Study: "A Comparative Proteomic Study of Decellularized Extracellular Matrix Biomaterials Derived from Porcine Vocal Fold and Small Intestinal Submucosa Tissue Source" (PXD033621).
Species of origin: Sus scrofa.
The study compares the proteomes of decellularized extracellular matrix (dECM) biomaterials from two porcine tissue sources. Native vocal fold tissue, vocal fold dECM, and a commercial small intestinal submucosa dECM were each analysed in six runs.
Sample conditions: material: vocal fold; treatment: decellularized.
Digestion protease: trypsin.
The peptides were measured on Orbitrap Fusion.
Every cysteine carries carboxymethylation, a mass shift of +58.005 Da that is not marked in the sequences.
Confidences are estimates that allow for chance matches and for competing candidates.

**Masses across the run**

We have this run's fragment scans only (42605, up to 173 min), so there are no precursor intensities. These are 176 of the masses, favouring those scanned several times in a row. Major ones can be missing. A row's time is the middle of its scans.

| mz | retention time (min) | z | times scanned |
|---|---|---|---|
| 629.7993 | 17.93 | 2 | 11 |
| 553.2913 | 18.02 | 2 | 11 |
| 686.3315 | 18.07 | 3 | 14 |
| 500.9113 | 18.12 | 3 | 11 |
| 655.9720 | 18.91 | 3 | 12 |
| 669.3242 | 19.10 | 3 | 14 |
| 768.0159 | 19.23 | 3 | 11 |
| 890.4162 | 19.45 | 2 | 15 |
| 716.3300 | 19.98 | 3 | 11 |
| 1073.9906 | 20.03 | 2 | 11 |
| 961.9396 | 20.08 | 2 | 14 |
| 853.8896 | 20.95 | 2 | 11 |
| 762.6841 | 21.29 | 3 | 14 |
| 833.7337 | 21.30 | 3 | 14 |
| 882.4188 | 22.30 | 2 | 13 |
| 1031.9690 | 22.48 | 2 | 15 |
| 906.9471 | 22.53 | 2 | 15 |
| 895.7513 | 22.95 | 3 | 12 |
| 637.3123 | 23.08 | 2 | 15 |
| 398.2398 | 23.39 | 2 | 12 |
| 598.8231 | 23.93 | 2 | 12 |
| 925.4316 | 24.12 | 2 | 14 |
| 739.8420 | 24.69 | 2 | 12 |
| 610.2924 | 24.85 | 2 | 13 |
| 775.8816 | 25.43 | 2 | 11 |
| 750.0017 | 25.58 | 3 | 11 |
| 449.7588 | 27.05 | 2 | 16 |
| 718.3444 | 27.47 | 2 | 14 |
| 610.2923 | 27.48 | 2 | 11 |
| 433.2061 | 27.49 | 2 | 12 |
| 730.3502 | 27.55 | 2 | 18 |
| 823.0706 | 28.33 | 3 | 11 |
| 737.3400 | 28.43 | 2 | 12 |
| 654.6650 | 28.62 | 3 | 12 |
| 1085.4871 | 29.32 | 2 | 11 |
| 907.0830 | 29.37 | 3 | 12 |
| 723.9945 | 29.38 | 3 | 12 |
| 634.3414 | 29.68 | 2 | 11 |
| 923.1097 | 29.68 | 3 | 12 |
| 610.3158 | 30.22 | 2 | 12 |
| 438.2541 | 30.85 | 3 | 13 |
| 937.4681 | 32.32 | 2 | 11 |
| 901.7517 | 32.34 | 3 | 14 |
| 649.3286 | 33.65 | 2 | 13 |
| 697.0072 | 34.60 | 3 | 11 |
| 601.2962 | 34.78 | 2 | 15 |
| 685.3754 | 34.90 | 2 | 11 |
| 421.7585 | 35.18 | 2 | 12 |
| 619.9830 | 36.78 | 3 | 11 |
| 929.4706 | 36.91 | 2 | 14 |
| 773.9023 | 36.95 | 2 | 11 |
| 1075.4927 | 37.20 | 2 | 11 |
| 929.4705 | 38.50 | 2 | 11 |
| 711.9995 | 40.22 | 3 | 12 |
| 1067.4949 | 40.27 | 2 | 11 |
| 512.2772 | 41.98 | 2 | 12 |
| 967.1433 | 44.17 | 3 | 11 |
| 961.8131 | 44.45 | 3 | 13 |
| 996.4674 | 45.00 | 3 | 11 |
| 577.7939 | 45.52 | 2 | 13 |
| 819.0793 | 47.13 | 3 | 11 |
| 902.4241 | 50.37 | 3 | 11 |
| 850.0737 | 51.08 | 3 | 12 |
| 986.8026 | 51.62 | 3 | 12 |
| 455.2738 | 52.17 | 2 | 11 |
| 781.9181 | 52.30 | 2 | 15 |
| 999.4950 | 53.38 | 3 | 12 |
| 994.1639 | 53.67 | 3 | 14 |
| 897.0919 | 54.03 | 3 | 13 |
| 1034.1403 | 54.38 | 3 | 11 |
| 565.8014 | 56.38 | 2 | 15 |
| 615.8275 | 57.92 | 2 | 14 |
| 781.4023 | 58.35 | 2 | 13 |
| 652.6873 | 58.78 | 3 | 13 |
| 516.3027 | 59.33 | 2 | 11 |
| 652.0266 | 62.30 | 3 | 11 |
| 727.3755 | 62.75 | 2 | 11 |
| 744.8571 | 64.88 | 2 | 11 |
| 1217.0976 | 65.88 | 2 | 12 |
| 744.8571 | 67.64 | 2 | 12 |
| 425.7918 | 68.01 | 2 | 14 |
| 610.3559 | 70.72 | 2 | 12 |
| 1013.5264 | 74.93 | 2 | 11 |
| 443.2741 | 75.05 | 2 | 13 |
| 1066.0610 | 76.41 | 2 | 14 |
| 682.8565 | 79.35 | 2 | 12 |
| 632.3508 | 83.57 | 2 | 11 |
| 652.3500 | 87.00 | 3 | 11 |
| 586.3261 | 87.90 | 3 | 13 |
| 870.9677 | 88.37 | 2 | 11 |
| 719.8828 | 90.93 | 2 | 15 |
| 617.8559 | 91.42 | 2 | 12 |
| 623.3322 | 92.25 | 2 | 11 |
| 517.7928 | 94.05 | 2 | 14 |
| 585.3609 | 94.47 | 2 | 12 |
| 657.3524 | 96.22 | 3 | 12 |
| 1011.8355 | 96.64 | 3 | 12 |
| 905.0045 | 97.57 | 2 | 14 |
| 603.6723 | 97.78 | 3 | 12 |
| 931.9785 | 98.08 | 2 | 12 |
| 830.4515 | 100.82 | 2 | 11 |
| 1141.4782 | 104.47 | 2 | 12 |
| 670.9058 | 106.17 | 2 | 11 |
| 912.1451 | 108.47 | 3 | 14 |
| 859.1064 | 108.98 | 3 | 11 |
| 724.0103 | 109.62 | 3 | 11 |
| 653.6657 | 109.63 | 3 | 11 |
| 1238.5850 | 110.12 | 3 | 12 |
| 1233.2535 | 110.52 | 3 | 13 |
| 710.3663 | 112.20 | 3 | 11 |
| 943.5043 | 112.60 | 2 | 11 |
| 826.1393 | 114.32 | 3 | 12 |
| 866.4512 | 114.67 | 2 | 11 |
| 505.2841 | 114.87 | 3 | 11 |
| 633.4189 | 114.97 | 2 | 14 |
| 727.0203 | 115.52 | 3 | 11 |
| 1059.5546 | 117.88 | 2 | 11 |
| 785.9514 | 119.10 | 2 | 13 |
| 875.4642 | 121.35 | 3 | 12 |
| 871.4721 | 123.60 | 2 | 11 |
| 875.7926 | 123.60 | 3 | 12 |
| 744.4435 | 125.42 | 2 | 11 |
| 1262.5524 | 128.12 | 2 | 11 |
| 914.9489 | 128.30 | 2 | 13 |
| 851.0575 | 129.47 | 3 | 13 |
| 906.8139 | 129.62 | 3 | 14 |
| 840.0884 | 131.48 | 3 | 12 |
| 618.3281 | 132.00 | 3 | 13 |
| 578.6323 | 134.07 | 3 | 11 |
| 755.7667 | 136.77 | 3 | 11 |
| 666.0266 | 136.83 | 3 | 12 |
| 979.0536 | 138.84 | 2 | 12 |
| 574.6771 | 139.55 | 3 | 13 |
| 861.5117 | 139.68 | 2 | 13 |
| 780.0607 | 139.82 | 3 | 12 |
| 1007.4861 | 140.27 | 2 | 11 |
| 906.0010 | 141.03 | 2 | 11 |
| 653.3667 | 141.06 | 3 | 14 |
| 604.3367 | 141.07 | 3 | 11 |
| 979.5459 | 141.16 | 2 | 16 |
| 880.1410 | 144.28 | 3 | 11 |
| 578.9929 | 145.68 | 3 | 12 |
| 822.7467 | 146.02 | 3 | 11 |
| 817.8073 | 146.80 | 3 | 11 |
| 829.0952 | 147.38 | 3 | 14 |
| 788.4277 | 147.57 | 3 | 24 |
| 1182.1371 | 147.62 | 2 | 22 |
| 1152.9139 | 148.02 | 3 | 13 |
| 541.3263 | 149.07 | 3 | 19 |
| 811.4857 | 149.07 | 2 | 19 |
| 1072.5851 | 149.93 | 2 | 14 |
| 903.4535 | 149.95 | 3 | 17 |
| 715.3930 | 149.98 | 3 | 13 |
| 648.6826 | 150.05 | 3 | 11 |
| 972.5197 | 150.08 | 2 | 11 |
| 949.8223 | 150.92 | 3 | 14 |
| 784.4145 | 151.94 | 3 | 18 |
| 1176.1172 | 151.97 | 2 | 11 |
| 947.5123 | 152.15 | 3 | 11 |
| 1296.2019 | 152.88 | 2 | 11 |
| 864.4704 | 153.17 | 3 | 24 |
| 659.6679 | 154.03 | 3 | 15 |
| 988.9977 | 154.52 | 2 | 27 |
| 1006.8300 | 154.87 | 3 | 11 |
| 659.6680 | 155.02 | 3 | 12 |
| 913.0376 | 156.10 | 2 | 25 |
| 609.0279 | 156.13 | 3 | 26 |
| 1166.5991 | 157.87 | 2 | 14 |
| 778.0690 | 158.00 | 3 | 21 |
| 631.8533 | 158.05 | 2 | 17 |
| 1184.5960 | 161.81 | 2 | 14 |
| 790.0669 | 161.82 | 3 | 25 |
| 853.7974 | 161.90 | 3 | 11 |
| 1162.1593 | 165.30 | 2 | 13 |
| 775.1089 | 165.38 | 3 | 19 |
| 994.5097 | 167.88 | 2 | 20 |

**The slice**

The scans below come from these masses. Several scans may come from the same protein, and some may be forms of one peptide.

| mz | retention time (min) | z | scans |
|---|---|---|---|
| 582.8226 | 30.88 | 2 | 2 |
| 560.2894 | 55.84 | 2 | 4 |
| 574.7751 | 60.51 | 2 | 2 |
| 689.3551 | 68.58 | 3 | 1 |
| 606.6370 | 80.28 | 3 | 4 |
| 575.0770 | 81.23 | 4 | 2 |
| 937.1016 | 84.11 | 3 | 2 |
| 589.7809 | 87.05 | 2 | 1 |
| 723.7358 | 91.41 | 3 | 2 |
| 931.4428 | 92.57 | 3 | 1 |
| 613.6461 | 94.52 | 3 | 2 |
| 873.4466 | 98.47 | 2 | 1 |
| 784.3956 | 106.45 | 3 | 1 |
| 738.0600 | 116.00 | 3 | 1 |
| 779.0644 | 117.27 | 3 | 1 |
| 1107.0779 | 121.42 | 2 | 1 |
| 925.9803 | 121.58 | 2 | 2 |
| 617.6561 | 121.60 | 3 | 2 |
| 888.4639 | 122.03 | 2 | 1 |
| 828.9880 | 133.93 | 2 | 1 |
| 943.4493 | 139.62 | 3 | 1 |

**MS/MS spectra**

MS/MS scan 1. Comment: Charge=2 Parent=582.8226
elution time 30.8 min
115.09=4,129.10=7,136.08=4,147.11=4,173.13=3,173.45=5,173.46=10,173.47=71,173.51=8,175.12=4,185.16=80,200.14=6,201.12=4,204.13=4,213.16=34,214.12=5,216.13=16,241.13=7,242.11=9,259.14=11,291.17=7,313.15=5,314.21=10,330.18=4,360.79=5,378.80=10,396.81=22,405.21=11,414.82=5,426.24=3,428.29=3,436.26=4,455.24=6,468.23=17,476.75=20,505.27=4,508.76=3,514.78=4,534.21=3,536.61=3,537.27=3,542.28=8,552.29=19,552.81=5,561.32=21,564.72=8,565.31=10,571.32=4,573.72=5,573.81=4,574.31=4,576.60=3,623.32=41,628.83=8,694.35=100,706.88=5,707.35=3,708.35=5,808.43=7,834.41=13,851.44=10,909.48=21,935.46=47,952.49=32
Match: LVTR[+0.9840]AAFNSGK - 90%
From: Glyceraldehyde-3-phosphate dehydrogenase (GAPDH, P00355)
Explained peaks:
115.09=4 [?],129.10=7 [y1-H2O],136.08=4 [?],147.11=4 [y1],173.13=3 [VT-CO internal],173.45=5 [?],173.46=10 [?],173.47=71 [?],173.51=8 [?],175.12=4 [?],185.16=80 [a2],200.14=6 [?],201.12=4 [VT internal],204.13=4 [y2],213.16=34 [b2],214.12=5 [?],216.13=16 [?],241.13=7 [TR[+0.9840]-H2O internal],242.11=9 [?],259.14=11 [TR[+0.9840] internal],291.17=7 [y3],313.15=5 [?],314.21=10 [b3],330.18=4 [TR[+0.9840]A internal],360.79=5 [?],378.80=10 [?],396.81=22 [?],405.21=11 [y4],414.82=5 [?],426.24=3 [?],428.29=3 [?],436.26=4 [?],455.24=6 [?],468.23=17 [y9-NH3++],476.75=20 [y9++],505.27=4 [?],508.76=3 [?],514.78=4 [?],534.21=3 [?],536.61=3 [?],537.27=3 [?],542.28=8 [?],552.29=19 [?],552.81=5 [?],561.32=21 [?],564.72=8 [?],565.31=10 [?],571.32=4 [?],573.72=5 [?],573.81=4 [?],574.31=4 [prec-NH3++],576.60=3 [?],623.32=41 [y6],628.83=8 [?],694.35=100 [y7],706.88=5 [?],707.35=3 [?],708.35=5 [?],808.43=7 [?],834.41=13 [y8-NH3],851.44=10 [y8],909.48=21 [?],935.46=47 [y9-NH3],952.49=32 [y9]

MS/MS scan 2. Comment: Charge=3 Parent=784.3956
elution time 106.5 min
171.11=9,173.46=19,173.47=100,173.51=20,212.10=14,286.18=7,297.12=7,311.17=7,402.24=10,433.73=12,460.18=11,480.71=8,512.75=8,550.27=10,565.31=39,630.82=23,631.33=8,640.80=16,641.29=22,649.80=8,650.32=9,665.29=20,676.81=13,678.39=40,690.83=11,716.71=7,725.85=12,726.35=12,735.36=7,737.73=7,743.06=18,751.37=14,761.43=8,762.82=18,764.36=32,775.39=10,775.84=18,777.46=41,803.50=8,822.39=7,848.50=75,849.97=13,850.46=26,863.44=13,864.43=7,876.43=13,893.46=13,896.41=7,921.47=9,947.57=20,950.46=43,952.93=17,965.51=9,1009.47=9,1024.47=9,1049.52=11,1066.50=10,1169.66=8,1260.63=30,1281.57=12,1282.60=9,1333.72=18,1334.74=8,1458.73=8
Match: LTGM[+15.9949]AFRVPTPNVSVVDLTCR at M+1 - 60% / LTGM[+15.9949]AFRVPTPDVSVVDLTCR - 25%
From: Glyceraldehyde-3-phosphate dehydrogenase (GAPDH, P00355), if the peptide is right
Explained peaks (top candidate):
171.11=9 [?],173.46=19 [?],173.47=100 [?],173.51=20 [?],212.10=14 [?],286.18=7 [?],297.12=7 [?],311.17=7 [?],402.24=10 [?],433.73=12 [?],460.18=11 [?],480.71=8 [?],512.75=8 [?],550.27=10 [y4],565.31=39 [?],630.82=23 [y11++],631.33=8 [?],640.80=16 [?],641.29=22 [?],649.80=8 [?],650.32=9 [?],665.29=20 [y5],676.81=13 [?],678.39=40 [?],690.83=11 [?],716.71=7 [?],725.85=12 [?],726.35=12 [?],735.36=7 [?],737.73=7 [?],743.06=18 [?],751.37=14 [?],761.43=8 [?],762.82=18 [?],764.36=32 [y6],775.39=10 [b7-H2O],775.84=18 [?],777.46=41 [?],803.50=8 [?],822.39=7 [?],848.50=75 [?],849.97=13 [?],850.46=26 [?],863.44=13 [y7],864.43=7 [?],876.43=13 [?],893.46=13 [?],896.41=7 [?],921.47=9 [?],947.57=20 [?],950.46=43 [y8],952.93=17 [?],965.51=9 [?],1009.47=9 [?],1024.47=9 [?],1049.52=11 [?],1066.50=10 [?],1169.66=8 [?],1260.63=30 [y11],1281.57=12 [?],1282.60=9 [?],1333.72=18 [?],1334.74=8 [?],1458.73=8 [y13]

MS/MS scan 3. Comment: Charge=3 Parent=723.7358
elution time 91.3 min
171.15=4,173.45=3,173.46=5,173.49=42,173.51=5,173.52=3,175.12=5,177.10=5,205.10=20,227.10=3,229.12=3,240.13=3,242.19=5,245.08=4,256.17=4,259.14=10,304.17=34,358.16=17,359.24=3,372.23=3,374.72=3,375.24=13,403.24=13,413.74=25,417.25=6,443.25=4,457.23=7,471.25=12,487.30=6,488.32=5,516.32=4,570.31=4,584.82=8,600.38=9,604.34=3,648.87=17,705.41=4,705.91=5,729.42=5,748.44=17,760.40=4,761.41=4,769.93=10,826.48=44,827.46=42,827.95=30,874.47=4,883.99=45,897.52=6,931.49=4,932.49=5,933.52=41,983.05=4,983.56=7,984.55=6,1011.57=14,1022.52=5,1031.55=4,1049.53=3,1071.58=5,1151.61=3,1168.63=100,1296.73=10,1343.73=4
Match: FGVVLDEIKPSSAPELQAIR - 99%
From: Coatomer subunit epsilon (A0A8D1ND74)
Explained peaks:
171.15=4 [?],173.45=3 [?],173.46=5 [?],173.49=42 [?],173.51=5 [?],173.52=3 [?],175.12=5 [y1],177.10=5 [a2],205.10=20 [b2],227.10=3 [PE internal],229.12=3 [LD internal],240.13=3 [?],242.19=5 [IK internal],245.08=4 [DE internal],256.17=4 [GVV internal],259.14=10 [?],304.17=34 [b3],358.16=17 [LDE internal],359.24=3 [y3],372.23=3 [?],374.72=3 [?],375.24=13 [a4],403.24=13 [b4],413.74=25 [y7++],417.25=6 [?],443.25=4 [?],457.23=7 [VLDE internal],471.25=12 [LDEI internal],487.30=6 [y4],488.32=5 [a5],516.32=4 [b5],570.31=4 [?],584.82=8 [y11++],600.38=9 [y5],604.34=3 [?],648.87=17 [y12++],705.41=4 [y13++],705.91=5 [y13++ M+1],729.42=5 [y6],748.44=17 [?],760.40=4 [?],761.41=4 [y14-NH3++],769.93=10 [y14++],826.48=44 [y7],827.46=42 [?],827.95=30 [?],874.47=4 [?],883.99=45 [y16++],897.52=6 [y8],931.49=4 [?],932.49=5 [b18-H2O++],933.52=41 [y17++],983.05=4 [y18++],983.56=7 [b9-H2O],984.55=6 [y9],1011.57=14 [y19++],1022.52=5 [?],1031.55=4 [?],1049.53=3 [?],1071.58=5 [y10],1151.61=3 [y11-NH3],1168.63=100 [y11],1296.73=10 [y12],1343.73=4 [b13]

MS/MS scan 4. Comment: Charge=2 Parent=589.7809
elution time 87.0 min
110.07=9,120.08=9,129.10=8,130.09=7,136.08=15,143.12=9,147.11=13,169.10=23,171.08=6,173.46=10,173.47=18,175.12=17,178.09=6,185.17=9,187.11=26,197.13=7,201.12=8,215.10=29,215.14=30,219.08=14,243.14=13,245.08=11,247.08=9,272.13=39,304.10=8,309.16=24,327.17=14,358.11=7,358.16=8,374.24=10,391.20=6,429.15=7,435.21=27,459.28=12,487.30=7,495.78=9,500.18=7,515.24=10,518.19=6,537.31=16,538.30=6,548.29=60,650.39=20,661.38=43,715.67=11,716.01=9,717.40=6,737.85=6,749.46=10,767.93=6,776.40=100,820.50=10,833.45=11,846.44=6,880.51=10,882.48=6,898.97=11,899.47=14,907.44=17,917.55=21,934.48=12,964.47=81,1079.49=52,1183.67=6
Match: VDGMDILCVR - 99%
From: Pyruvate dehydrogenase E1 component subunit alpha, somatic form, mitochondrial (PDHA1, P29804)
Explained peaks:
110.07=9 [?],120.08=9 [?],129.10=8 [?],130.09=7 [?],136.08=15 [?],143.12=9 [?],147.11=13 [?],169.10=23 [?],171.08=6 [?],173.46=10 [?],173.47=18 [?],175.12=17 [y1],178.09=6 [?],185.17=9 [?],187.11=26 [a2],197.13=7 [?],201.12=8 [?],215.10=29 [b2],215.14=30 [?],219.08=14 [MD-CO internal],243.14=13 [?],245.08=11 [?],247.08=9 [MD internal],272.13=39 [b3],304.10=8 [DGM internal],309.16=24 [?],327.17=14 [?],358.11=7 [?],358.16=8 [?],374.24=10 [?],391.20=6 [?],429.15=7 [?],435.21=27 [y3],459.28=12 [?],487.30=7 [?],495.78=9 [?],500.18=7 [b5-H2O],515.24=10 [?],518.19=6 [b5],537.31=16 [?],538.30=6 [?],548.29=60 [y4],650.39=20 [?],661.38=43 [y5],715.67=11 [?],716.01=9 [?],717.40=6 [?],737.85=6 [?],749.46=10 [?],767.93=6 [?],776.40=100 [y6],820.50=10 [?],833.45=11 [?],846.44=6 [?],880.51=10 [?],882.48=6 [?],898.97=11 [?],899.47=14 [?],907.44=17 [y7],917.55=21 [?],934.48=12 [?],964.47=81 [y8],1079.49=52 [y9],1183.67=6 [?]

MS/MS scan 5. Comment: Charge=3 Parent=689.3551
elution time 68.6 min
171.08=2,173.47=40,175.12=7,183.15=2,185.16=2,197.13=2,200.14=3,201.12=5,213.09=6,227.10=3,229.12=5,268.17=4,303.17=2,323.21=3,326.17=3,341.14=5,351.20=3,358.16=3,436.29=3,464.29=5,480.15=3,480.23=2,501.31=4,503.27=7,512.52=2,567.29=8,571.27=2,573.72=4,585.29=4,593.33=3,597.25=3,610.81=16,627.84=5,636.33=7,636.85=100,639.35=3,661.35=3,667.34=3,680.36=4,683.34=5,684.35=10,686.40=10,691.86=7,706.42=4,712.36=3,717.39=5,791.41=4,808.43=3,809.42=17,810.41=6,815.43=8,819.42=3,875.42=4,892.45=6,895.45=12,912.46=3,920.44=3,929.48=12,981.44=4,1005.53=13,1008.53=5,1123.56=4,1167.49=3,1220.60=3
Match: VEEVNLPENINEGQVQVR - 99%
From: Prostaglandin reductase 2 (PTGR2, A0A8D0QAL7)
Explained peaks:
171.08=2 [?],173.47=40 [?],175.12=7 [y1],183.15=2 [?],185.16=2 [?],197.13=2 [?],200.14=3 [?],201.12=5 [a2],213.09=6 [?],227.10=3 [?],229.12=5 [b2],268.17=4 [?],303.17=2 [?],323.21=3 [?],326.17=3 [?],341.14=5 [?],351.20=3 [?],358.16=3 [b3],436.29=3 [?],464.29=5 [?],480.15=3 [?],480.23=2 [?],501.31=4 [y4],503.27=7 [?],512.52=2 [?],567.29=8 [?],571.27=2 [b5],573.72=4 [?],585.29=4 [?],593.33=3 [?],597.25=3 [?],610.81=16 [?],627.84=5 [?],636.33=7 [?],636.85=100 [?],639.35=3 [?],661.35=3 [?],667.34=3 [?],680.36=4 [?],683.34=5 [prec-H2O+++],684.35=10 [b6],686.40=10 [y6],691.86=7 [y12++],706.42=4 [?],712.36=3 [?],717.39=5 [?],791.41=4 [?],808.43=3 [?],809.42=17 [?],810.41=6 [?],815.43=8 [y7],819.42=3 [?],875.42=4 [?],892.45=6 [b8-H2O],895.45=12 [?],912.46=3 [y8-NH3],920.44=3 [?],929.48=12 [y8],981.44=4 [?],1005.53=13 [?],1008.53=5 [?],1123.56=4 [?],1167.49=3 [?],1220.60=3 [?]

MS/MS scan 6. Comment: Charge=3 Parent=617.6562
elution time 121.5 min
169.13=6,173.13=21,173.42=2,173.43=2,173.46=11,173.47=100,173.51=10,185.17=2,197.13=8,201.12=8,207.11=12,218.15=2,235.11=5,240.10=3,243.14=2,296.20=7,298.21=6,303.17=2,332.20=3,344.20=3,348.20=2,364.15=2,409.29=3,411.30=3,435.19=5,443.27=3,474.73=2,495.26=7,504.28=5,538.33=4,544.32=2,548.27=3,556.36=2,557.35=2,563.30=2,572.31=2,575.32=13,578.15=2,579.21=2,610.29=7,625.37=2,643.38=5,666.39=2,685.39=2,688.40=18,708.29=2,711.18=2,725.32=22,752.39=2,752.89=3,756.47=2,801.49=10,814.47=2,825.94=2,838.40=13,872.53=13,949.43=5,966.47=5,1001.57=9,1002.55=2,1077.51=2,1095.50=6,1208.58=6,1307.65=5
Match: SLFPVVLEQLDDYNAK - 99%
From: Laminin subunit alpha-4 (A0A4X1V4N3)
Explained peaks:
169.13=6 [?],173.13=21 [a2],173.42=2 [?],173.43=2 [?],173.46=11 [?],173.47=100 [?],173.51=10 [?],185.17=2 [?],197.13=8 [?],201.12=8 [b2],207.11=12 [?],218.15=2 [y2],235.11=5 [?],240.10=3 [?],243.14=2 [?],296.20=7 [PVV internal],298.21=6 [?],303.17=2 [?],332.20=3 [y3],344.20=3 [FPV internal],348.20=2 [b3],364.15=2 [?],409.29=3 [PVVL internal],411.30=3 [?],435.19=5 [?],443.27=3 [FPVV internal],474.73=2 [y8-H2O++],495.26=7 [y4],504.28=5 [?],538.33=4 [PVVLE internal],544.32=2 [b5],548.27=3 [?],556.36=2 [?],557.35=2 [?],563.30=2 [?],572.31=2 [?],575.32=13 [?],578.15=2 [?],579.21=2 [?],610.29=7 [y5],625.37=2 [b6-H2O],643.38=5 [b6],666.39=2 [PVVLEQ internal],685.39=2 [?],688.40=18 [?],708.29=2 [y6-NH3],711.18=2 [?],725.32=22 [y6],752.39=2 [y13++],752.89=3 [y13++ M+1],756.47=2 [b7],801.49=10 [?],814.47=2 [?],825.94=2 [y14++],838.40=13 [y7],872.53=13 [?],949.43=5 [y8-NH3],966.47=5 [y8],1001.57=9 [?],1002.55=2 [?],1077.51=2 [?],1095.50=6 [y9],1208.58=6 [y10],1307.65=5 [y11]

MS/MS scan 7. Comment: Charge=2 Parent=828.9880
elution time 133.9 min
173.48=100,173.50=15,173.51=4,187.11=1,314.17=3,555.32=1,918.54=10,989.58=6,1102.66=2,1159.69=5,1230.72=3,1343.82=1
Match: DVVLAGLAPSLAVYLR - 90%
From: Dehydrogenase/reductase SDR family member 7B (DHRS7B, A0A8D0RQB6)
Explained peaks:
173.48=100 [?],173.50=15 [?],173.51=4 [?],187.11=1 [a2],314.17=3 [b3],555.32=1 [b6],918.54=10 [y8],989.58=6 [y9],1102.66=2 [y10],1159.69=5 [y11],1230.72=3 [y12],1343.82=1 [y13]

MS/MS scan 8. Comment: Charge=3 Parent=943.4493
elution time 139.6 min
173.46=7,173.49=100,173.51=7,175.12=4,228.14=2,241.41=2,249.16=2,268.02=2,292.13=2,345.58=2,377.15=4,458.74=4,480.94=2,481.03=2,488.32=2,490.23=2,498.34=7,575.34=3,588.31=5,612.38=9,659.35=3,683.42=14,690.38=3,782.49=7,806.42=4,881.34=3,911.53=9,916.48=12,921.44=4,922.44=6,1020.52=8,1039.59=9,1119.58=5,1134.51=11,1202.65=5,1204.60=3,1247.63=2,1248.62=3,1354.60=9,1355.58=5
Match: DFNLLEQTETLGIGYGCPEDSLISR - 90%
From: Laminin subunit alpha-4 (A0A4X1V4N3)
Explained peaks:
173.46=7 [?],173.49=100 [?],173.51=7 [?],175.12=4 [y1],228.14=2 [?],241.41=2 [?],249.16=2 [?],268.02=2 [?],292.13=2 [?],345.58=2 [?],377.15=4 [b3],458.74=4 [y8++],480.94=2 [?],481.03=2 [?],488.32=2 [y4],490.23=2 [b4],498.34=7 [?],575.34=3 [y5],588.31=5 [?],612.38=9 [?],659.35=3 [?],683.42=14 [?],690.38=3 [y6],782.49=7 [?],806.42=4 [?],881.34=3 [?],911.53=9 [?],916.48=12 [y8],921.44=4 [?],922.44=6 [?],1020.52=8 [?],1039.59=9 [?],1119.58=5 [?],1134.51=11 [y10],1202.65=5 [?],1204.60=3 [?],1247.63=2 [?],1248.62=3 [?],1354.60=9 [y12],1355.58=5 [?]
Apparently also in the isolation window: LLTIELNPDNAAIAQQVVDFAGLQDR [z=3] - y5 = 588.31 | y6 = 659.35 | y7 = 806.42 | y8 = 921.44 | y9 = 1020.52 | y10 = 1119.58

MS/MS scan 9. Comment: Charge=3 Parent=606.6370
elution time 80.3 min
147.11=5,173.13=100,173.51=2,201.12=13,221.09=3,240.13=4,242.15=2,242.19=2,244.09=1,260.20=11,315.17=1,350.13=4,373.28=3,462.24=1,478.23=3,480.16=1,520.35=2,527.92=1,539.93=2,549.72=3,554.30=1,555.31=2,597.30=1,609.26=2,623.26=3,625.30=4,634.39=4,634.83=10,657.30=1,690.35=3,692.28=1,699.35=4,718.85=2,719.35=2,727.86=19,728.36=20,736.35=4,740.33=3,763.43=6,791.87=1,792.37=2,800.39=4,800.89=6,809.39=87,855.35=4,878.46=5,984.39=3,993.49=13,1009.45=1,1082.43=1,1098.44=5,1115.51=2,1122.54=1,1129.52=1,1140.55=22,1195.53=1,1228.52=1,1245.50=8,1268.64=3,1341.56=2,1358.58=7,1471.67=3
Match: SIYGEKFDDENFILK - 99%
From: Peptidyl-prolyl cis-trans isomerase A (PPIA, P62936)
Explained peaks:
147.11=5 [y1],173.13=100 [a2],173.51=2 [?],201.12=13 [b2],221.09=3 [YG internal],240.13=4 [?],242.15=2 [?],242.19=2 [y2-H2O],244.09=1 [EN internal],260.20=11 [y2],315.17=1 [GEK internal],350.13=4 [YGE internal],373.28=3 [y3],462.24=1 [GEKF internal],478.23=3 [YGEK internal],480.16=1 [?],520.35=2 [y4],527.92=1 [?],539.93=2 [y13+++],549.72=3 [?],554.30=1 [?],555.31=2 [?],597.30=1 [?],609.26=2 [?],623.26=3 [?],625.30=4 [?],634.39=4 [y5],634.83=10 [y10++],657.30=1 [?],690.35=3 [y11-H2O++],692.28=1 [?],699.35=4 [y11++],718.85=2 [y12-H2O++],719.35=2 [y12-NH3++],727.86=19 [y12++],728.36=20 [y12++ M+1],736.35=4 [?],740.33=3 [?],763.43=6 [y6],791.87=1 [?],792.37=2 [?],800.39=4 [y13-H2O++],800.89=6 [y13-H2O++ M+1],809.39=87 [y13++],855.35=4 [?],878.46=5 [y7],984.39=3 [?],993.49=13 [y8],1009.45=1 [?],1082.43=1 [?],1098.44=5 [?],1115.51=2 [?],1122.54=1 [y9-H2O],1129.52=1 [?],1140.55=22 [y9],1195.53=1 [?],1228.52=1 [?],1245.50=8 [?],1268.64=3 [y10],1341.56=2 [?],1358.58=7 [?],1471.67=3 [?]

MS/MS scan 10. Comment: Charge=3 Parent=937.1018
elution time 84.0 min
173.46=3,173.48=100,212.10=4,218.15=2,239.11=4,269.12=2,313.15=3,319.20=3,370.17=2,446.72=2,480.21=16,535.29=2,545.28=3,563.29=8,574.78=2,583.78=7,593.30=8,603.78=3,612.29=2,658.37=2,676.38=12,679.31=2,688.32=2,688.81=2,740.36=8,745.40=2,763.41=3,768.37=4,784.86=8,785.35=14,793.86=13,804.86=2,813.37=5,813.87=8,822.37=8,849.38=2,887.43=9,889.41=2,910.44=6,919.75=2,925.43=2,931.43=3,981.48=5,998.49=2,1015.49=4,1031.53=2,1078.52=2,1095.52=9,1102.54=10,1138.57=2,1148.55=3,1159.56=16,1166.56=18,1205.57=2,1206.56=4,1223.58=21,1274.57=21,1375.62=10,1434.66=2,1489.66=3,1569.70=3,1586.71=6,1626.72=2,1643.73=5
Match: HTGPGILSM[+15.9949]ANAGPNTN[+0.9840]GSQFFICTAK - 99%
From: Peptidyl-prolyl cis-trans isomerase A (PPIA, P62936)
Explained peaks:
173.46=3 [?],173.48=100 [?],212.10=4 [PN internal],218.15=2 [y2],239.11=4 [b2],269.12=2 [GPN internal],313.15=3 [PNT internal],319.20=3 [y3],370.17=2 [GPNT internal],446.72=2 [b9-H2O++],480.21=16 [y4],535.29=2 [a6],545.28=3 [b6-H2O],563.29=8 [b6],574.78=2 [b12-H2O++],583.78=7 [b12++],593.30=8 [y5],603.78=3 [b13-NH3++],612.29=2 [b13++],658.37=2 [b7-H2O],676.38=12 [b7],679.31=2 [y12-H2O++],688.32=2 [y12++],688.81=2 [?],740.36=8 [y6],745.40=2 [b8-H2O],763.41=3 [b8],768.37=4 [b16++],784.86=8 [y14-H2O++],785.35=14 [y14-NH3++],793.86=13 [y14++],804.86=2 [?],813.37=5 [y15-H2O++],813.87=8 [y15-NH3++],822.37=8 [y15++],849.38=2 [y16-NH3++],887.43=9 [y7],889.41=2 [?],910.44=6 [b9],919.75=2 [?],925.43=2 [?],931.43=3 [prec-NH3+++],981.48=5 [b10],998.49=2 [?],1015.49=4 [y8],1031.53=2 [b11-CH4SO],1078.52=2 [?],1095.52=9 [b11],1102.54=10 [?],1138.57=2 [a12],1148.55=3 [b12-H2O],1159.56=16 [?],1166.56=18 [b12],1205.57=2 [b13-H2O],1206.56=4 [b13-NH3],1223.58=21 [b13],1274.57=21 [y11],1375.62=10 [y12],1434.66=2 [?],1489.66=3 [y13],1569.70=3 [y14-NH3],1586.71=6 [y14],1626.72=2 [y15-NH3],1643.73=5 [y15]

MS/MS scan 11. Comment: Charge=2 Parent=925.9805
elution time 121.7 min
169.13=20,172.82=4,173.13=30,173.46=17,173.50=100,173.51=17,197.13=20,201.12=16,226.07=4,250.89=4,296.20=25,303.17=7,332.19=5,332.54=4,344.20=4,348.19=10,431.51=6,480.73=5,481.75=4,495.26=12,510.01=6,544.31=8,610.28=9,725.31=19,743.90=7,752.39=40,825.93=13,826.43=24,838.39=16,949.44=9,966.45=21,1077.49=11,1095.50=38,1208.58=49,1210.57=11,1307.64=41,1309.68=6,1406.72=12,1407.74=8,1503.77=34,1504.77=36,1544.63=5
The same neutral mass as scan 6, at another charge and at about the same time. Recurring here: scan 6's y6, y7, y8, y9, y10, y11, y13++ and y14++.
Match: SLFPVVLEQLDDYNAK - 99%
From: Laminin subunit alpha-4 (A0A4X1V4N3)
Explained peaks:
169.13=20 [PV-CO internal],172.82=4 [?],173.13=30 [a2],173.46=17 [?],173.50=100 [?],173.51=17 [?],197.13=20 [PV internal],201.12=16 [b2],226.07=4 [?],250.89=4 [?],296.20=25 [PVV internal],303.17=7 [?],332.19=5 [y3],332.54=4 [?],344.20=4 [FPV internal],348.19=10 [b3],431.51=6 [?],480.73=5 [?],481.75=4 [?],495.26=12 [y4],510.01=6 [?],544.31=8 [b5],610.28=9 [y5],725.31=19 [y6],743.90=7 [?],752.39=40 [y13++],825.93=13 [y14++],826.43=24 [y14++ M+1],838.39=16 [y7],949.44=9 [?],966.45=21 [y8],1077.49=11 [y9-H2O],1095.50=38 [y9],1208.58=49 [y10],1210.57=11 [?],1307.64=41 [y11],1309.68=6 [?],1406.72=12 [y12],1407.74=8 [?],1503.77=34 [y13],1504.77=36 [y13 M+1],1544.63=5 [?]

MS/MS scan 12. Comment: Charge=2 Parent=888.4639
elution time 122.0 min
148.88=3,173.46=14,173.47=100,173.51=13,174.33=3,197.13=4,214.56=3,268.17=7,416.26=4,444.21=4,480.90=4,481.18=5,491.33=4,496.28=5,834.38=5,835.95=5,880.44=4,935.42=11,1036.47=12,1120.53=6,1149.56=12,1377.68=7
Match: LTAIDILTTCAADIQR - 90%
From: U5 small nuclear ribonucleoprotein 200 kDa helicase (SNRNP200, A0A8D1TH80)
Explained peaks:
148.88=3 [?],173.46=14 [?],173.47=100 [?],173.51=13 [?],174.33=3 [?],197.13=4 [b2-H2O],214.56=3 [?],268.17=7 [b3-H2O],416.26=4 [y3],444.21=4 [?],480.90=4 [?],481.18=5 [?],491.33=4 [?],496.28=5 [b5-H2O],834.38=5 [y7],835.95=5 [?],880.44=4 [?],935.42=11 [y8],1036.47=12 [y9],1120.53=6 [?],1149.56=12 [y10],1377.68=7 [y12]

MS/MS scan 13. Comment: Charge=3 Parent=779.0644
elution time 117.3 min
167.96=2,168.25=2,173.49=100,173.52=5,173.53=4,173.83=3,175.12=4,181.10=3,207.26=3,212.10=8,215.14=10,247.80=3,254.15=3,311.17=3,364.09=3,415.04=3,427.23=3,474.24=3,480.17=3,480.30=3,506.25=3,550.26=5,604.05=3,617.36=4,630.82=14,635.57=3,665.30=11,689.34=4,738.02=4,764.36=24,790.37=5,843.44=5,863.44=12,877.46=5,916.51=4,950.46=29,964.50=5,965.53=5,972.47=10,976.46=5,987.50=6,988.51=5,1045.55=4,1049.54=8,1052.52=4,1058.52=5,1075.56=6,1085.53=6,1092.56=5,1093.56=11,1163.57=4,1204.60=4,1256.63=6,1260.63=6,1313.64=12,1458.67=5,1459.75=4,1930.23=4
Match: LTGMAFRVPTPNVSVVDLTCR at M+1 - 65% / LTGMAFRVPTPDVSVVDLTCR - 25%
From: Glyceraldehyde-3-phosphate dehydrogenase (GAPDH, P00355), if the peptide is right
Explained peaks (top candidate):
167.96=2 [?],168.25=2 [?],173.49=100 [?],173.52=5 [?],173.53=4 [?],173.83=3 [?],175.12=4 [y1],181.10=3 [?],207.26=3 [?],212.10=8 [?],215.14=10 [b2],247.80=3 [?],254.15=3 [b3-H2O],311.17=3 [PNV internal],364.09=3 [?],415.04=3 [?],427.23=3 [?],474.24=3 [b5],480.17=3 [?],480.30=3 [?],506.25=3 [?],550.26=5 [y4],604.05=3 [?],617.36=4 [?],630.82=14 [y11++],635.57=3 [?],665.30=11 [y5],689.34=4 [?],738.02=4 [?],764.36=24 [y6],790.37=5 [?],843.44=5 [?],863.44=12 [y7],877.46=5 [?],916.51=4 [?],950.46=29 [y8],964.50=5 [?],965.53=5 [?],972.47=10 [?],976.46=5 [?],987.50=6 [?],988.51=5 [?],1045.55=4 [?],1049.54=8 [y9],1052.52=4 [?],1058.52=5 [?],1075.56=6 [?],1085.53=6 [?],1092.56=5 [?],1093.56=11 [?],1163.57=4 [y10],1204.60=4 [?],1256.63=6 [?],1260.63=6 [y11],1313.64=12 [?],1458.67=5 [?],1459.75=4 [?],1930.23=4 [?]

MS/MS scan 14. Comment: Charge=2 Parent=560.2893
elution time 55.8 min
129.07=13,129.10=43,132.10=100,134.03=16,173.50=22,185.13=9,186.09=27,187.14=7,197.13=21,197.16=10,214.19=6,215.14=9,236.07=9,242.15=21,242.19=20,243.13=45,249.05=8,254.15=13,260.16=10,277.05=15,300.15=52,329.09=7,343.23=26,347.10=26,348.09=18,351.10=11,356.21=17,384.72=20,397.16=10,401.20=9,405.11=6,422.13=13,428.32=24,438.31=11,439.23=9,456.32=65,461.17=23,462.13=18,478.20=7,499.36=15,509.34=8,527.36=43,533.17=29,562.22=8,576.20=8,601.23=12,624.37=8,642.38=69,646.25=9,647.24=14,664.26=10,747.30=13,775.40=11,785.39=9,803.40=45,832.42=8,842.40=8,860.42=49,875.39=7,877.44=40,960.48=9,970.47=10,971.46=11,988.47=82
Match: KITIADCGQI - 99%
From: Peptidyl-prolyl cis-trans isomerase A (PPIA, P62936)
Explained peaks:
129.07=13 [?],129.10=43 [?],132.10=100 [y1],134.03=16 [?],173.50=22 [?],185.13=9 [IA internal],186.09=27 [GQ internal],187.14=7 [IT-CO internal],197.13=21 [IT-H2O internal],197.16=10 [?],214.19=6 [a2],215.14=9 [IT internal],236.07=9 [?],242.15=21 [y2-H2O],242.19=20 [b2],243.13=45 [y2-NH3],249.05=8 [DC-CO internal],254.15=13 [?],260.16=10 [y2],277.05=15 [DC internal],300.15=52 [y3-NH3],329.09=7 [?],343.23=26 [b3],347.10=26 [CGQ internal],348.09=18 [ADC internal],351.10=11 [?],356.21=17 [?],384.72=20 [?],397.16=10 [?],401.20=9 [TIAD internal],405.11=6 [ADCG internal],422.13=13 [?],428.32=24 [a4],438.31=11 [b4-H2O],439.23=9 [?],456.32=65 [b4],461.17=23 [y4-NH3],462.13=18 [DCGQ internal],478.20=7 [y4],499.36=15 [a5],509.34=8 [b5-H2O],527.36=43 [b5],533.17=29 [?],562.22=8 [?],576.20=8 [y5-NH3],601.23=12 [?],624.37=8 [b6-H2O],642.38=69 [b6],646.25=9 [y6-H2O],647.24=14 [y6-NH3],664.26=10 [y6],747.30=13 [?],775.40=11 [a7],785.39=9 [b7-H2O],803.40=45 [b7],832.42=8 [a8],842.40=8 [b8-H2O],860.42=49 [b8],875.39=7 [?],877.44=40 [?],960.48=9 [a9],970.47=10 [b9-H2O],971.46=11 [b9-NH3],988.47=82 [b9]

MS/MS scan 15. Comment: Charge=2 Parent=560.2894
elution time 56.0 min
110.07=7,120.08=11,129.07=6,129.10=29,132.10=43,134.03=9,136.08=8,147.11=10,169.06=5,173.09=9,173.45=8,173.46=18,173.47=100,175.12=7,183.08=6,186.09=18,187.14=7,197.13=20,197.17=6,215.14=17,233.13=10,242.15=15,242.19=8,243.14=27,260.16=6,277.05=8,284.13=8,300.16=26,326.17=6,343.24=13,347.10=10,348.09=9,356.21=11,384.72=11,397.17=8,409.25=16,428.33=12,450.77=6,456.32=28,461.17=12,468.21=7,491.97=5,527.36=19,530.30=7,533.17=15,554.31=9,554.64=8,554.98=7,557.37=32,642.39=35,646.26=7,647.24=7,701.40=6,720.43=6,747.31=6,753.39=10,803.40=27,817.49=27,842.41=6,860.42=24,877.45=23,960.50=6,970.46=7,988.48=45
The same precursor as scan 14 and at about the same time. The peaks in common include that scan's b4, b5, b6, b7, b8, b9, y1 and y2.
Match: KITIADCGQI - 99%
From: Peptidyl-prolyl cis-trans isomerase A (PPIA, P62936)
Explained peaks:
110.07=7 [?],120.08=11 [?],129.07=6 [?],129.10=29 [?],132.10=43 [y1],134.03=9 [?],136.08=8 [?],147.11=10 [?],169.06=5 [?],173.09=9 [?],173.45=8 [?],173.46=18 [?],173.47=100 [?],175.12=7 [?],183.08=6 [?],186.09=18 [?],187.14=7 [?],197.13=20 [?],197.17=6 [?],215.14=17 [?],233.13=10 [?],242.15=15 [y2-H2O],242.19=8 [b2],243.14=27 [y2-NH3],260.16=6 [y2],277.05=8 [?],284.13=8 [?],300.16=26 [y3-NH3],326.17=6 [?],343.24=13 [b3],347.10=10 [CGQ internal],348.09=9 [ADC internal],356.21=11 [?],384.72=11 [?],397.17=8 [?],409.25=16 [?],428.33=12 [a4],450.77=6 [?],456.32=28 [b4],461.17=12 [y4-NH3],468.21=7 [?],491.97=5 [?],527.36=19 [b5],530.30=7 [?],533.17=15 [?],554.31=9 [?],554.64=8 [?],554.98=7 [?],557.37=32 [?],642.39=35 [b6],646.26=7 [y6-H2O],647.24=7 [y6-NH3],701.40=6 [?],720.43=6 [?],747.31=6 [?],753.39=10 [?],803.40=27 [b7],817.49=27 [?],842.41=6 [b8-H2O],860.42=24 [b8],877.45=23 [?],960.50=6 [?],970.46=7 [b9-H2O],988.48=45 [b9]

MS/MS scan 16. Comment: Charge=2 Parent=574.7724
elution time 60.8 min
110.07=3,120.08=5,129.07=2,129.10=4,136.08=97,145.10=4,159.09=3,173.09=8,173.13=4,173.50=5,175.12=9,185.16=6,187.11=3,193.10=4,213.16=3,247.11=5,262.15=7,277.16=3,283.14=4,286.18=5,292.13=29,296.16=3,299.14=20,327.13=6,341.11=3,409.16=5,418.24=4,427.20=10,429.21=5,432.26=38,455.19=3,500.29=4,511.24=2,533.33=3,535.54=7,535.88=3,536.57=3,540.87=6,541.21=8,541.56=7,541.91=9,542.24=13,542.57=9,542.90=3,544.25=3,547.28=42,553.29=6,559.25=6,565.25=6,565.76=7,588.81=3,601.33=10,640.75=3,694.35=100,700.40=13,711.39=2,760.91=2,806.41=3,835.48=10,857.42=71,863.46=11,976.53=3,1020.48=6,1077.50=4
Match: AGYYFDGISR - 99%
From: Fibulin-1 (FBLN1, A0A4X1VYX8)
Explained peaks:
110.07=3 [?],120.08=5 [Imm-F],129.07=2 [b2],129.10=4 [?],136.08=97 [Imm-Y],145.10=4 [?],159.09=3 [?],173.09=8 [?],173.13=4 [?],173.50=5 [?],175.12=9 [y1],185.16=6 [?],187.11=3 [?],193.10=4 [?],213.16=3 [?],247.11=5 [?],262.15=7 [y2],277.16=3 [?],283.14=4 [?],286.18=5 [?],292.13=29 [b3],296.16=3 [?],299.14=20 [YY-CO internal],327.13=6 [YY internal],341.11=3 [?],409.16=5 [?],418.24=4 [?],427.20=10 [a4],429.21=5 [y7++],432.26=38 [y4],455.19=3 [b4],500.29=4 [?],511.24=2 [?],533.33=3 [?],535.54=7 [?],535.88=3 [?],536.57=3 [?],540.87=6 [?],541.21=8 [?],541.56=7 [?],541.91=9 [?],542.24=13 [?],542.57=9 [?],542.90=3 [?],544.25=3 [?],547.28=42 [y5],553.29=6 [?],559.25=6 [?],565.25=6 [?],565.76=7 [prec-H2O++],588.81=3 [?],601.33=10 [?],640.75=3 [?],694.35=100 [y6],700.40=13 [?],711.39=2 [?],760.91=2 [?],806.41=3 [?],835.48=10 [?],857.42=71 [y7],863.46=11 [?],976.53=3 [?],1020.48=6 [y8],1077.50=4 [y9]

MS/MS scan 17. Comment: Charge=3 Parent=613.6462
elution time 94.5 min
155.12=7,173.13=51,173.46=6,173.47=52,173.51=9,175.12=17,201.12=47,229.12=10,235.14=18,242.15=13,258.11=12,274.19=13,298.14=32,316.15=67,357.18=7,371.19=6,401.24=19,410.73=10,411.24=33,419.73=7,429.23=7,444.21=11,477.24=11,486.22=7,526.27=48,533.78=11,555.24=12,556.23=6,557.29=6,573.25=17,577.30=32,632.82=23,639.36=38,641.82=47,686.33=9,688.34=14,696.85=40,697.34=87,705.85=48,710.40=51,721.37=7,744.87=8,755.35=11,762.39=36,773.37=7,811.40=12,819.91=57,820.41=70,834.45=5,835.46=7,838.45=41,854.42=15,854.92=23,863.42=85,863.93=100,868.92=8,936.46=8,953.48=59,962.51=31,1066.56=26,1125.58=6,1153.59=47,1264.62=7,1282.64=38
Match: LSDLQESLDQALDHVR - 99%
From: Laminin subunit alpha-4 (A0A4X1V4N3)
Explained peaks:
155.12=7 [?],173.13=51 [a2],173.46=6 [?],173.47=52 [?],173.51=9 [?],175.12=17 [y1],201.12=47 [b2],229.12=10 [DL internal],235.14=18 [?],242.15=13 [LQ internal],258.11=12 [QE internal],274.19=13 [y2],298.14=32 [b3-H2O],316.15=67 [b3],357.18=7 [DLQ internal],371.19=6 [LQE internal],401.24=19 [a4],410.73=10 [y7-H2O++],411.24=33 [y3],419.73=7 [y7++],429.23=7 [b4],444.21=11 [SDLQ internal],477.24=11 [y8++],486.22=7 [DLQE internal],526.27=48 [y4],533.78=11 [y9++],555.24=12 [?],556.23=6 [?],557.29=6 [b5],573.25=17 [?],577.30=32 [y10++],632.82=23 [y11-H2O++],639.36=38 [y5],641.82=47 [y11++],686.33=9 [b6],688.34=14 [?],696.85=40 [y12-H2O++],697.34=87 [y12-NH3++],705.85=48 [y12++],710.40=51 [y6],721.37=7 [?],744.87=8 [?],755.35=11 [b7-H2O],762.39=36 [y13++],773.37=7 [b7],811.40=12 [y14-NH3++],819.91=57 [y14++],820.41=70 [y14++ M+1],834.45=5 [?],835.46=7 [?],838.45=41 [y7],854.42=15 [y15-H2O++],854.92=23 [y15-NH3++],863.42=85 [y15++],863.93=100 [y15++ M+1],868.92=8 [?],936.46=8 [y8-NH3],953.48=59 [y8],962.51=31 [?],1066.56=26 [y9],1125.58=6 [?],1153.59=47 [y10],1264.62=7 [y11-H2O],1282.64=38 [y11]

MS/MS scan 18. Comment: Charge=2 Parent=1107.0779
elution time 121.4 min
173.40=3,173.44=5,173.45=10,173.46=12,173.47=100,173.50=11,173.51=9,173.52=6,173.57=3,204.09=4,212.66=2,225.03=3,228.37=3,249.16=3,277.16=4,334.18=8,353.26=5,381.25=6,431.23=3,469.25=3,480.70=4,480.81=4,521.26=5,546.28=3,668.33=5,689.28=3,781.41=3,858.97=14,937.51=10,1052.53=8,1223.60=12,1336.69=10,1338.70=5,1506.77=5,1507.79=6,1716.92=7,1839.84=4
Match: IYGYPIGIIGNN[+0.9840]GVLFSESAK - 98%
From: Methylcrotonoyl-CoA carboxylase beta chain, mitochondrial (MCCC2, A0A8D1L482)
Explained peaks:
173.40=3 [?],173.44=5 [?],173.45=10 [?],173.46=12 [?],173.47=100 [?],173.50=11 [?],173.51=9 [?],173.52=6 [?],173.57=3 [?],204.09=4 [?],212.66=2 [?],225.03=3 [?],228.37=3 [?],249.16=3 [a2],277.16=4 [b2],334.18=8 [b3],353.26=5 [?],381.25=6 [PIGI internal],431.23=3 [GYPI internal],469.25=3 [?],480.70=4 [?],480.81=4 [?],521.26=5 [y5],546.28=3 [?],668.33=5 [y6],689.28=3 [?],781.41=3 [y7],858.97=14 [y17++],937.51=10 [y9],1052.53=8 [y10],1223.60=12 [y12],1336.69=10 [y13],1338.70=5 [?],1506.77=5 [y15],1507.79=6 [?],1716.92=7 [y17],1839.84=4 [?]

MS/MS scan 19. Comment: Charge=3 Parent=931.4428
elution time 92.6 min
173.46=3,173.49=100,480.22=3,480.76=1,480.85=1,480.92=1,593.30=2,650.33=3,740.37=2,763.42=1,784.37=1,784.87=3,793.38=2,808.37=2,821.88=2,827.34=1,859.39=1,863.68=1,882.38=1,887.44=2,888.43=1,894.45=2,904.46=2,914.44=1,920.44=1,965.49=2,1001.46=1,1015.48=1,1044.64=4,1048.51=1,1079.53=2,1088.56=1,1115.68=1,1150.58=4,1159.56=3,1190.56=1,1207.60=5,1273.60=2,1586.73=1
Against scan 10, this peptide measures about 16.98 Da lighter. The peaks in common include that scan's b8, y4, y5, y6, y7 and y8.
Match: HTGPGILSMANAGPNTNGSQFFICTAK - 98%
From: Peptidyl-prolyl cis-trans isomerase A (PPIA, P62936)
Explained peaks:
173.46=3 [?],173.49=100 [?],480.22=3 [y4],480.76=1 [?],480.85=1 [?],480.92=1 [?],593.30=2 [y5],650.33=3 [?],740.37=2 [y6],763.42=1 [b8],784.37=1 [y14-H2O++],784.87=3 [y14-NH3++],793.38=2 [y14++],808.37=2 [?],821.88=2 [y15++],827.34=1 [?],859.39=1 [?],863.68=1 [?],882.38=1 [?],887.44=2 [y7],888.43=1 [?],894.45=2 [b9],904.46=2 [?],914.44=1 [y17++],920.44=1 [?],965.49=2 [b10],1001.46=1 [?],1015.48=1 [y8],1044.64=4 [?],1048.51=1 [?],1079.53=2 [b11],1088.56=1 [?],1115.68=1 [?],1150.58=4 [b12],1159.56=3 [y10],1190.56=1 [b13-NH3],1207.60=5 [b13],1273.60=2 [y11],1586.73=1 [?]

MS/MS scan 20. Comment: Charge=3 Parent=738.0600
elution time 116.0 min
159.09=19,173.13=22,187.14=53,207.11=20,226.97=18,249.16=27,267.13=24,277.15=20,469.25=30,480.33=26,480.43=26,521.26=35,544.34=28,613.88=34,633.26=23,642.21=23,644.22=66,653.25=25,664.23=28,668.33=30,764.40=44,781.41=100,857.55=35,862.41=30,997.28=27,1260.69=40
Compared with scan 18, this peptide measures about 0.98 Da lighter. Shared peaks include scan 18's b2, y5, y6 and y7.
Match: IYGYPIGIIGNNGVLFSESAK - 90%
From: Methylcrotonoyl-CoA carboxylase beta chain, mitochondrial (MCCC2, A0A8D1L482)
Explained peaks:
159.09=19 [?],173.13=22 [?],187.14=53 [?],207.11=20 [?],226.97=18 [?],249.16=27 [a2],267.13=24 [?],277.15=20 [b2],469.25=30 [y9++],480.33=26 [?],480.43=26 [?],521.26=35 [y5],544.34=28 [?],613.88=34 [?],633.26=23 [?],642.21=23 [?],644.22=66 [?],653.25=25 [?],664.23=28 [?],668.33=30 [y6],764.40=44 [b7],781.41=100 [y7],857.55=35 [?],862.41=30 [?],997.28=27 [?],1260.69=40 [?]

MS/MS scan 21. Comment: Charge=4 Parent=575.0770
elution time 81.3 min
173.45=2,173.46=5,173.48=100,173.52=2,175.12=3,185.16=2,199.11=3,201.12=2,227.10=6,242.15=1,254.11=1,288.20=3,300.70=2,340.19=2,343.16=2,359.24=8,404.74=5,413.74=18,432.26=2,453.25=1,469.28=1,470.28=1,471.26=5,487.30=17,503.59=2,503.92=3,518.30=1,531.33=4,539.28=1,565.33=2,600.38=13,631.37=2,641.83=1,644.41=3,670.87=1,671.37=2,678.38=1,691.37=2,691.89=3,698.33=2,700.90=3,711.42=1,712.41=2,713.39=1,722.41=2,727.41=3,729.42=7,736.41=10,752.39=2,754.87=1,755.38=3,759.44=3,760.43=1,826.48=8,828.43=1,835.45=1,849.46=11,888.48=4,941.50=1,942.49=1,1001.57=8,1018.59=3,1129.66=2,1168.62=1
Against scan 3, the neutral mass is about 128.09 Da heavier. The peaks in common include scan 3's y1, y3, y4, y5, y6, y7 and y7++. Shifted by that mass: that scan's b3 to 432.26 (b4 here), b4 to 531.33 (b5 here), b5 to 644.41 (b6 here).
Match: KFGVVLDEIKPSSAPELQAIR - 99%
From: Coatomer subunit epsilon (A0A8D1ND74)
Explained peaks:
173.45=2 [?],173.46=5 [?],173.48=100 [?],173.52=2 [?],175.12=3 [y1],185.16=2 [?],199.11=3 [PE-CO internal],201.12=2 [?],227.10=6 [PE internal],242.15=1 [LQ internal],254.11=1 [?],288.20=3 [y2],300.70=2 [y5++],340.19=2 [PEL internal],343.16=2 [PSSA internal],359.24=8 [y3],404.74=5 [y7-H2O++],413.74=18 [y7++],432.26=2 [b4],453.25=1 [?],469.28=1 [?],470.28=1 [y4-NH3],471.26=5 [?],487.30=17 [y4],503.59=2 [?],503.92=3 [?],518.30=1 [?],531.33=4 [b5],539.28=1 [PELQA internal],565.33=2 [b10++],600.38=13 [y5],631.37=2 [?],641.83=1 [?],644.41=3 [b6],670.87=1 [?],671.37=2 [?],678.38=1 [?],691.37=2 [?],691.89=3 [b13-H2O++],698.33=2 [?],700.90=3 [b13++],711.42=1 [y6-H2O],712.41=2 [?],713.39=1 [?],722.41=2 [?],727.41=3 [b14-H2O++],729.42=7 [y6],736.41=10 [b14++],752.39=2 [?],754.87=1 [?],755.38=3 [?],759.44=3 [b7],760.43=1 [?],826.48=8 [y7],828.43=1 [?],835.45=1 [?],849.46=11 [b16++],888.48=4 [b8],941.50=1 [?],942.49=1 [?],1001.57=8 [b9],1018.59=3 [?],1129.66=2 [b10],1168.62=1 [?]

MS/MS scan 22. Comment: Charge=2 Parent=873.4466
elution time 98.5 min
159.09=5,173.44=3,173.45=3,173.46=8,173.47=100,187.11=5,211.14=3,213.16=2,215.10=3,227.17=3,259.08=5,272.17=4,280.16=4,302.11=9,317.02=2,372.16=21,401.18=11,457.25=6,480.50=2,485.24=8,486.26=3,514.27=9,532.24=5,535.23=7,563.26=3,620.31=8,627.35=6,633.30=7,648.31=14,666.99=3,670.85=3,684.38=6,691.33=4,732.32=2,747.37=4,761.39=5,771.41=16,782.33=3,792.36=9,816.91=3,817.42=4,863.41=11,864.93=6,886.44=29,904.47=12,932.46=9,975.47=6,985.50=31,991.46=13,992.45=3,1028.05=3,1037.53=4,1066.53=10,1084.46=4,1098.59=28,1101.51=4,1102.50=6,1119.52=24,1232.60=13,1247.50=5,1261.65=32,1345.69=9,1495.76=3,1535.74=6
Match: LPCIYLVDSGGANLPR - 99%
From: Methylcrotonoyl-CoA carboxylase beta chain, mitochondrial (MCCC2, A0A8D1L482)
Explained peaks:
159.09=5 [?],173.44=3 [?],173.45=3 [?],173.46=8 [?],173.47=100 [?],187.11=5 [VD-CO internal],211.14=3 [b2],213.16=2 [LV internal],215.10=3 [VD internal],227.17=3 [?],259.08=5 [PC internal],272.17=4 [y2],280.16=4 [?],302.11=9 [?],317.02=2 [?],372.16=21 [b3],401.18=11 [?],457.25=6 [a4],480.50=2 [?],485.24=8 [b4],486.26=3 [?],514.27=9 [?],532.24=5 [?],535.23=7 [?],563.26=3 [?],620.31=8 [a5],627.35=6 [y6],633.30=7 [?],648.31=14 [b5],666.99=3 [?],670.85=3 [?],684.38=6 [y7],691.33=4 [?],732.32=2 [?],747.37=4 [PCIYLV internal],761.39=5 [b6],771.41=16 [y8],782.33=3 [?],792.36=9 [?],816.91=3 [y15++],817.42=4 [?],863.41=11 [?],864.93=6 [prec-NH3++],886.44=29 [y9],904.47=12 [?],932.46=9 [?],975.47=6 [?],985.50=31 [y10],991.46=13 [?],992.45=3 [?],1028.05=3 [?],1037.53=4 [?],1066.53=10 [?],1084.46=4 [?],1098.59=28 [y11],1101.51=4 [?],1102.50=6 [?],1119.52=24 [?],1232.60=13 [?],1247.50=5 [?],1261.65=32 [y12],1345.69=9 [?],1495.76=3 [?],1535.74=6 [y14]
Apparently also in the isolation window: WDVLIQQATQCLNR [z=2] - b2 = 302.11 | b3 = 401.18 | b4 = 514.27 | y4 = 563.26 | y6 = 792.36 | y7 = 863.41 | y8 = 991.46 | y9 = 1119.52 | y10 = 1232.60 | y11 = 1345.69

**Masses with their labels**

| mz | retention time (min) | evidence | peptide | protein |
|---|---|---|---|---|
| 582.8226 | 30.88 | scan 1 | LVTR[+0.9840]AAFNSGK | GAPDH |
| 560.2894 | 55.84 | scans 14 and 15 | KITIADCGQI | PPIA |
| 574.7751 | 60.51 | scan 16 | AGYYFDGISR | FBLN1 |
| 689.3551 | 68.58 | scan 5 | VEEVNLPENINEGQVQVR | PTGR2 |
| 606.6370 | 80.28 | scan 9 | SIYGEKFDDENFILK | PPIA |
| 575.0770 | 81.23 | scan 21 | KFGVVLDEIKPSSAPELQAIR | Coatomer subunit epsilon (A0A8D1ND74) |
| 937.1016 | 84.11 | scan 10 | HTGPGILSM[+15.9949]ANAGPNTN[+0.9840]GSQFFICTAK | PPIA |
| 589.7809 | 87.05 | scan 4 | VDGMDILCVR | PDHA1 |
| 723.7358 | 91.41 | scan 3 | FGVVLDEIKPSSAPELQAIR | Coatomer subunit epsilon (A0A8D1ND74) |
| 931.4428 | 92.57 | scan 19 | HTGPGILSMANAGPNTNGSQFFICTAK | PPIA |
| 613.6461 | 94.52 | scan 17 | LSDLQESLDQALDHVR | Laminin subunit alpha-4 (A0A4X1V4N3) |
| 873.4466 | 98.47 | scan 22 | LPCIYLVDSGGANLPR | MCCC2 |
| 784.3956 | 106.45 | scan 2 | LTGM[+15.9949]AFRVPTPNVSVVDLTCR at M+1 (uncertain) | GAPDH, if the peptide is right |
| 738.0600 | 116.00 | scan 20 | IYGYPIGIIGNNGVLFSESAK | MCCC2 |
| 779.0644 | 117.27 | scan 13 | LTGMAFRVPTPNVSVVDLTCR at M+1 (uncertain) | GAPDH, if the peptide is right |
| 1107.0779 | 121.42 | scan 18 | IYGYPIGIIGNN[+0.9840]GVLFSESAK | MCCC2 |
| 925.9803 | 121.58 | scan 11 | SLFPVVLEQLDDYNAK | Laminin subunit alpha-4 (A0A4X1V4N3) |
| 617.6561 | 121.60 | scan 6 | SLFPVVLEQLDDYNAK | Laminin subunit alpha-4 (A0A4X1V4N3) |
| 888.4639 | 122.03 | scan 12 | LTAIDILTTCAADIQR | SNRNP200 |
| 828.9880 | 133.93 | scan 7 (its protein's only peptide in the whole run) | DVVLAGLAPSLAVYLR | DHRS7B (rests on one peptide) |
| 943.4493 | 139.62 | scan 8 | DFNLLEQTETLGIGYGCPEDSLISR | Laminin subunit alpha-4 (A0A4X1V4N3) |

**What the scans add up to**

- Scans 3 and 21: 2 peptides of Coatomer subunit epsilon (A0A8D1ND74). These scans cover residues 65-85 of its 308 residues.
- Scans 6, 8, 11 and 17: 3 peptides of Laminin subunit alpha-4 (A0A4X1V4N3). These scans cover residues 469-500 and 1212-1236 of its 1824 residues.
- Scans 9, 10, 14, 15 and 19: 3 peptides of Peptidyl-prolyl cis-trans isomerase A (PPIA, P62936). These scans cover residues 77-118 and 155-164 of its 164 residues.
- Scans 18, 20 and 22: 2 peptides of Methylcrotonoyl-CoA carboxylase beta chain, mitochondrial (MCCC2, A0A8D1L482). These scans cover residues 165-180 and 362-382 of its 563 residues.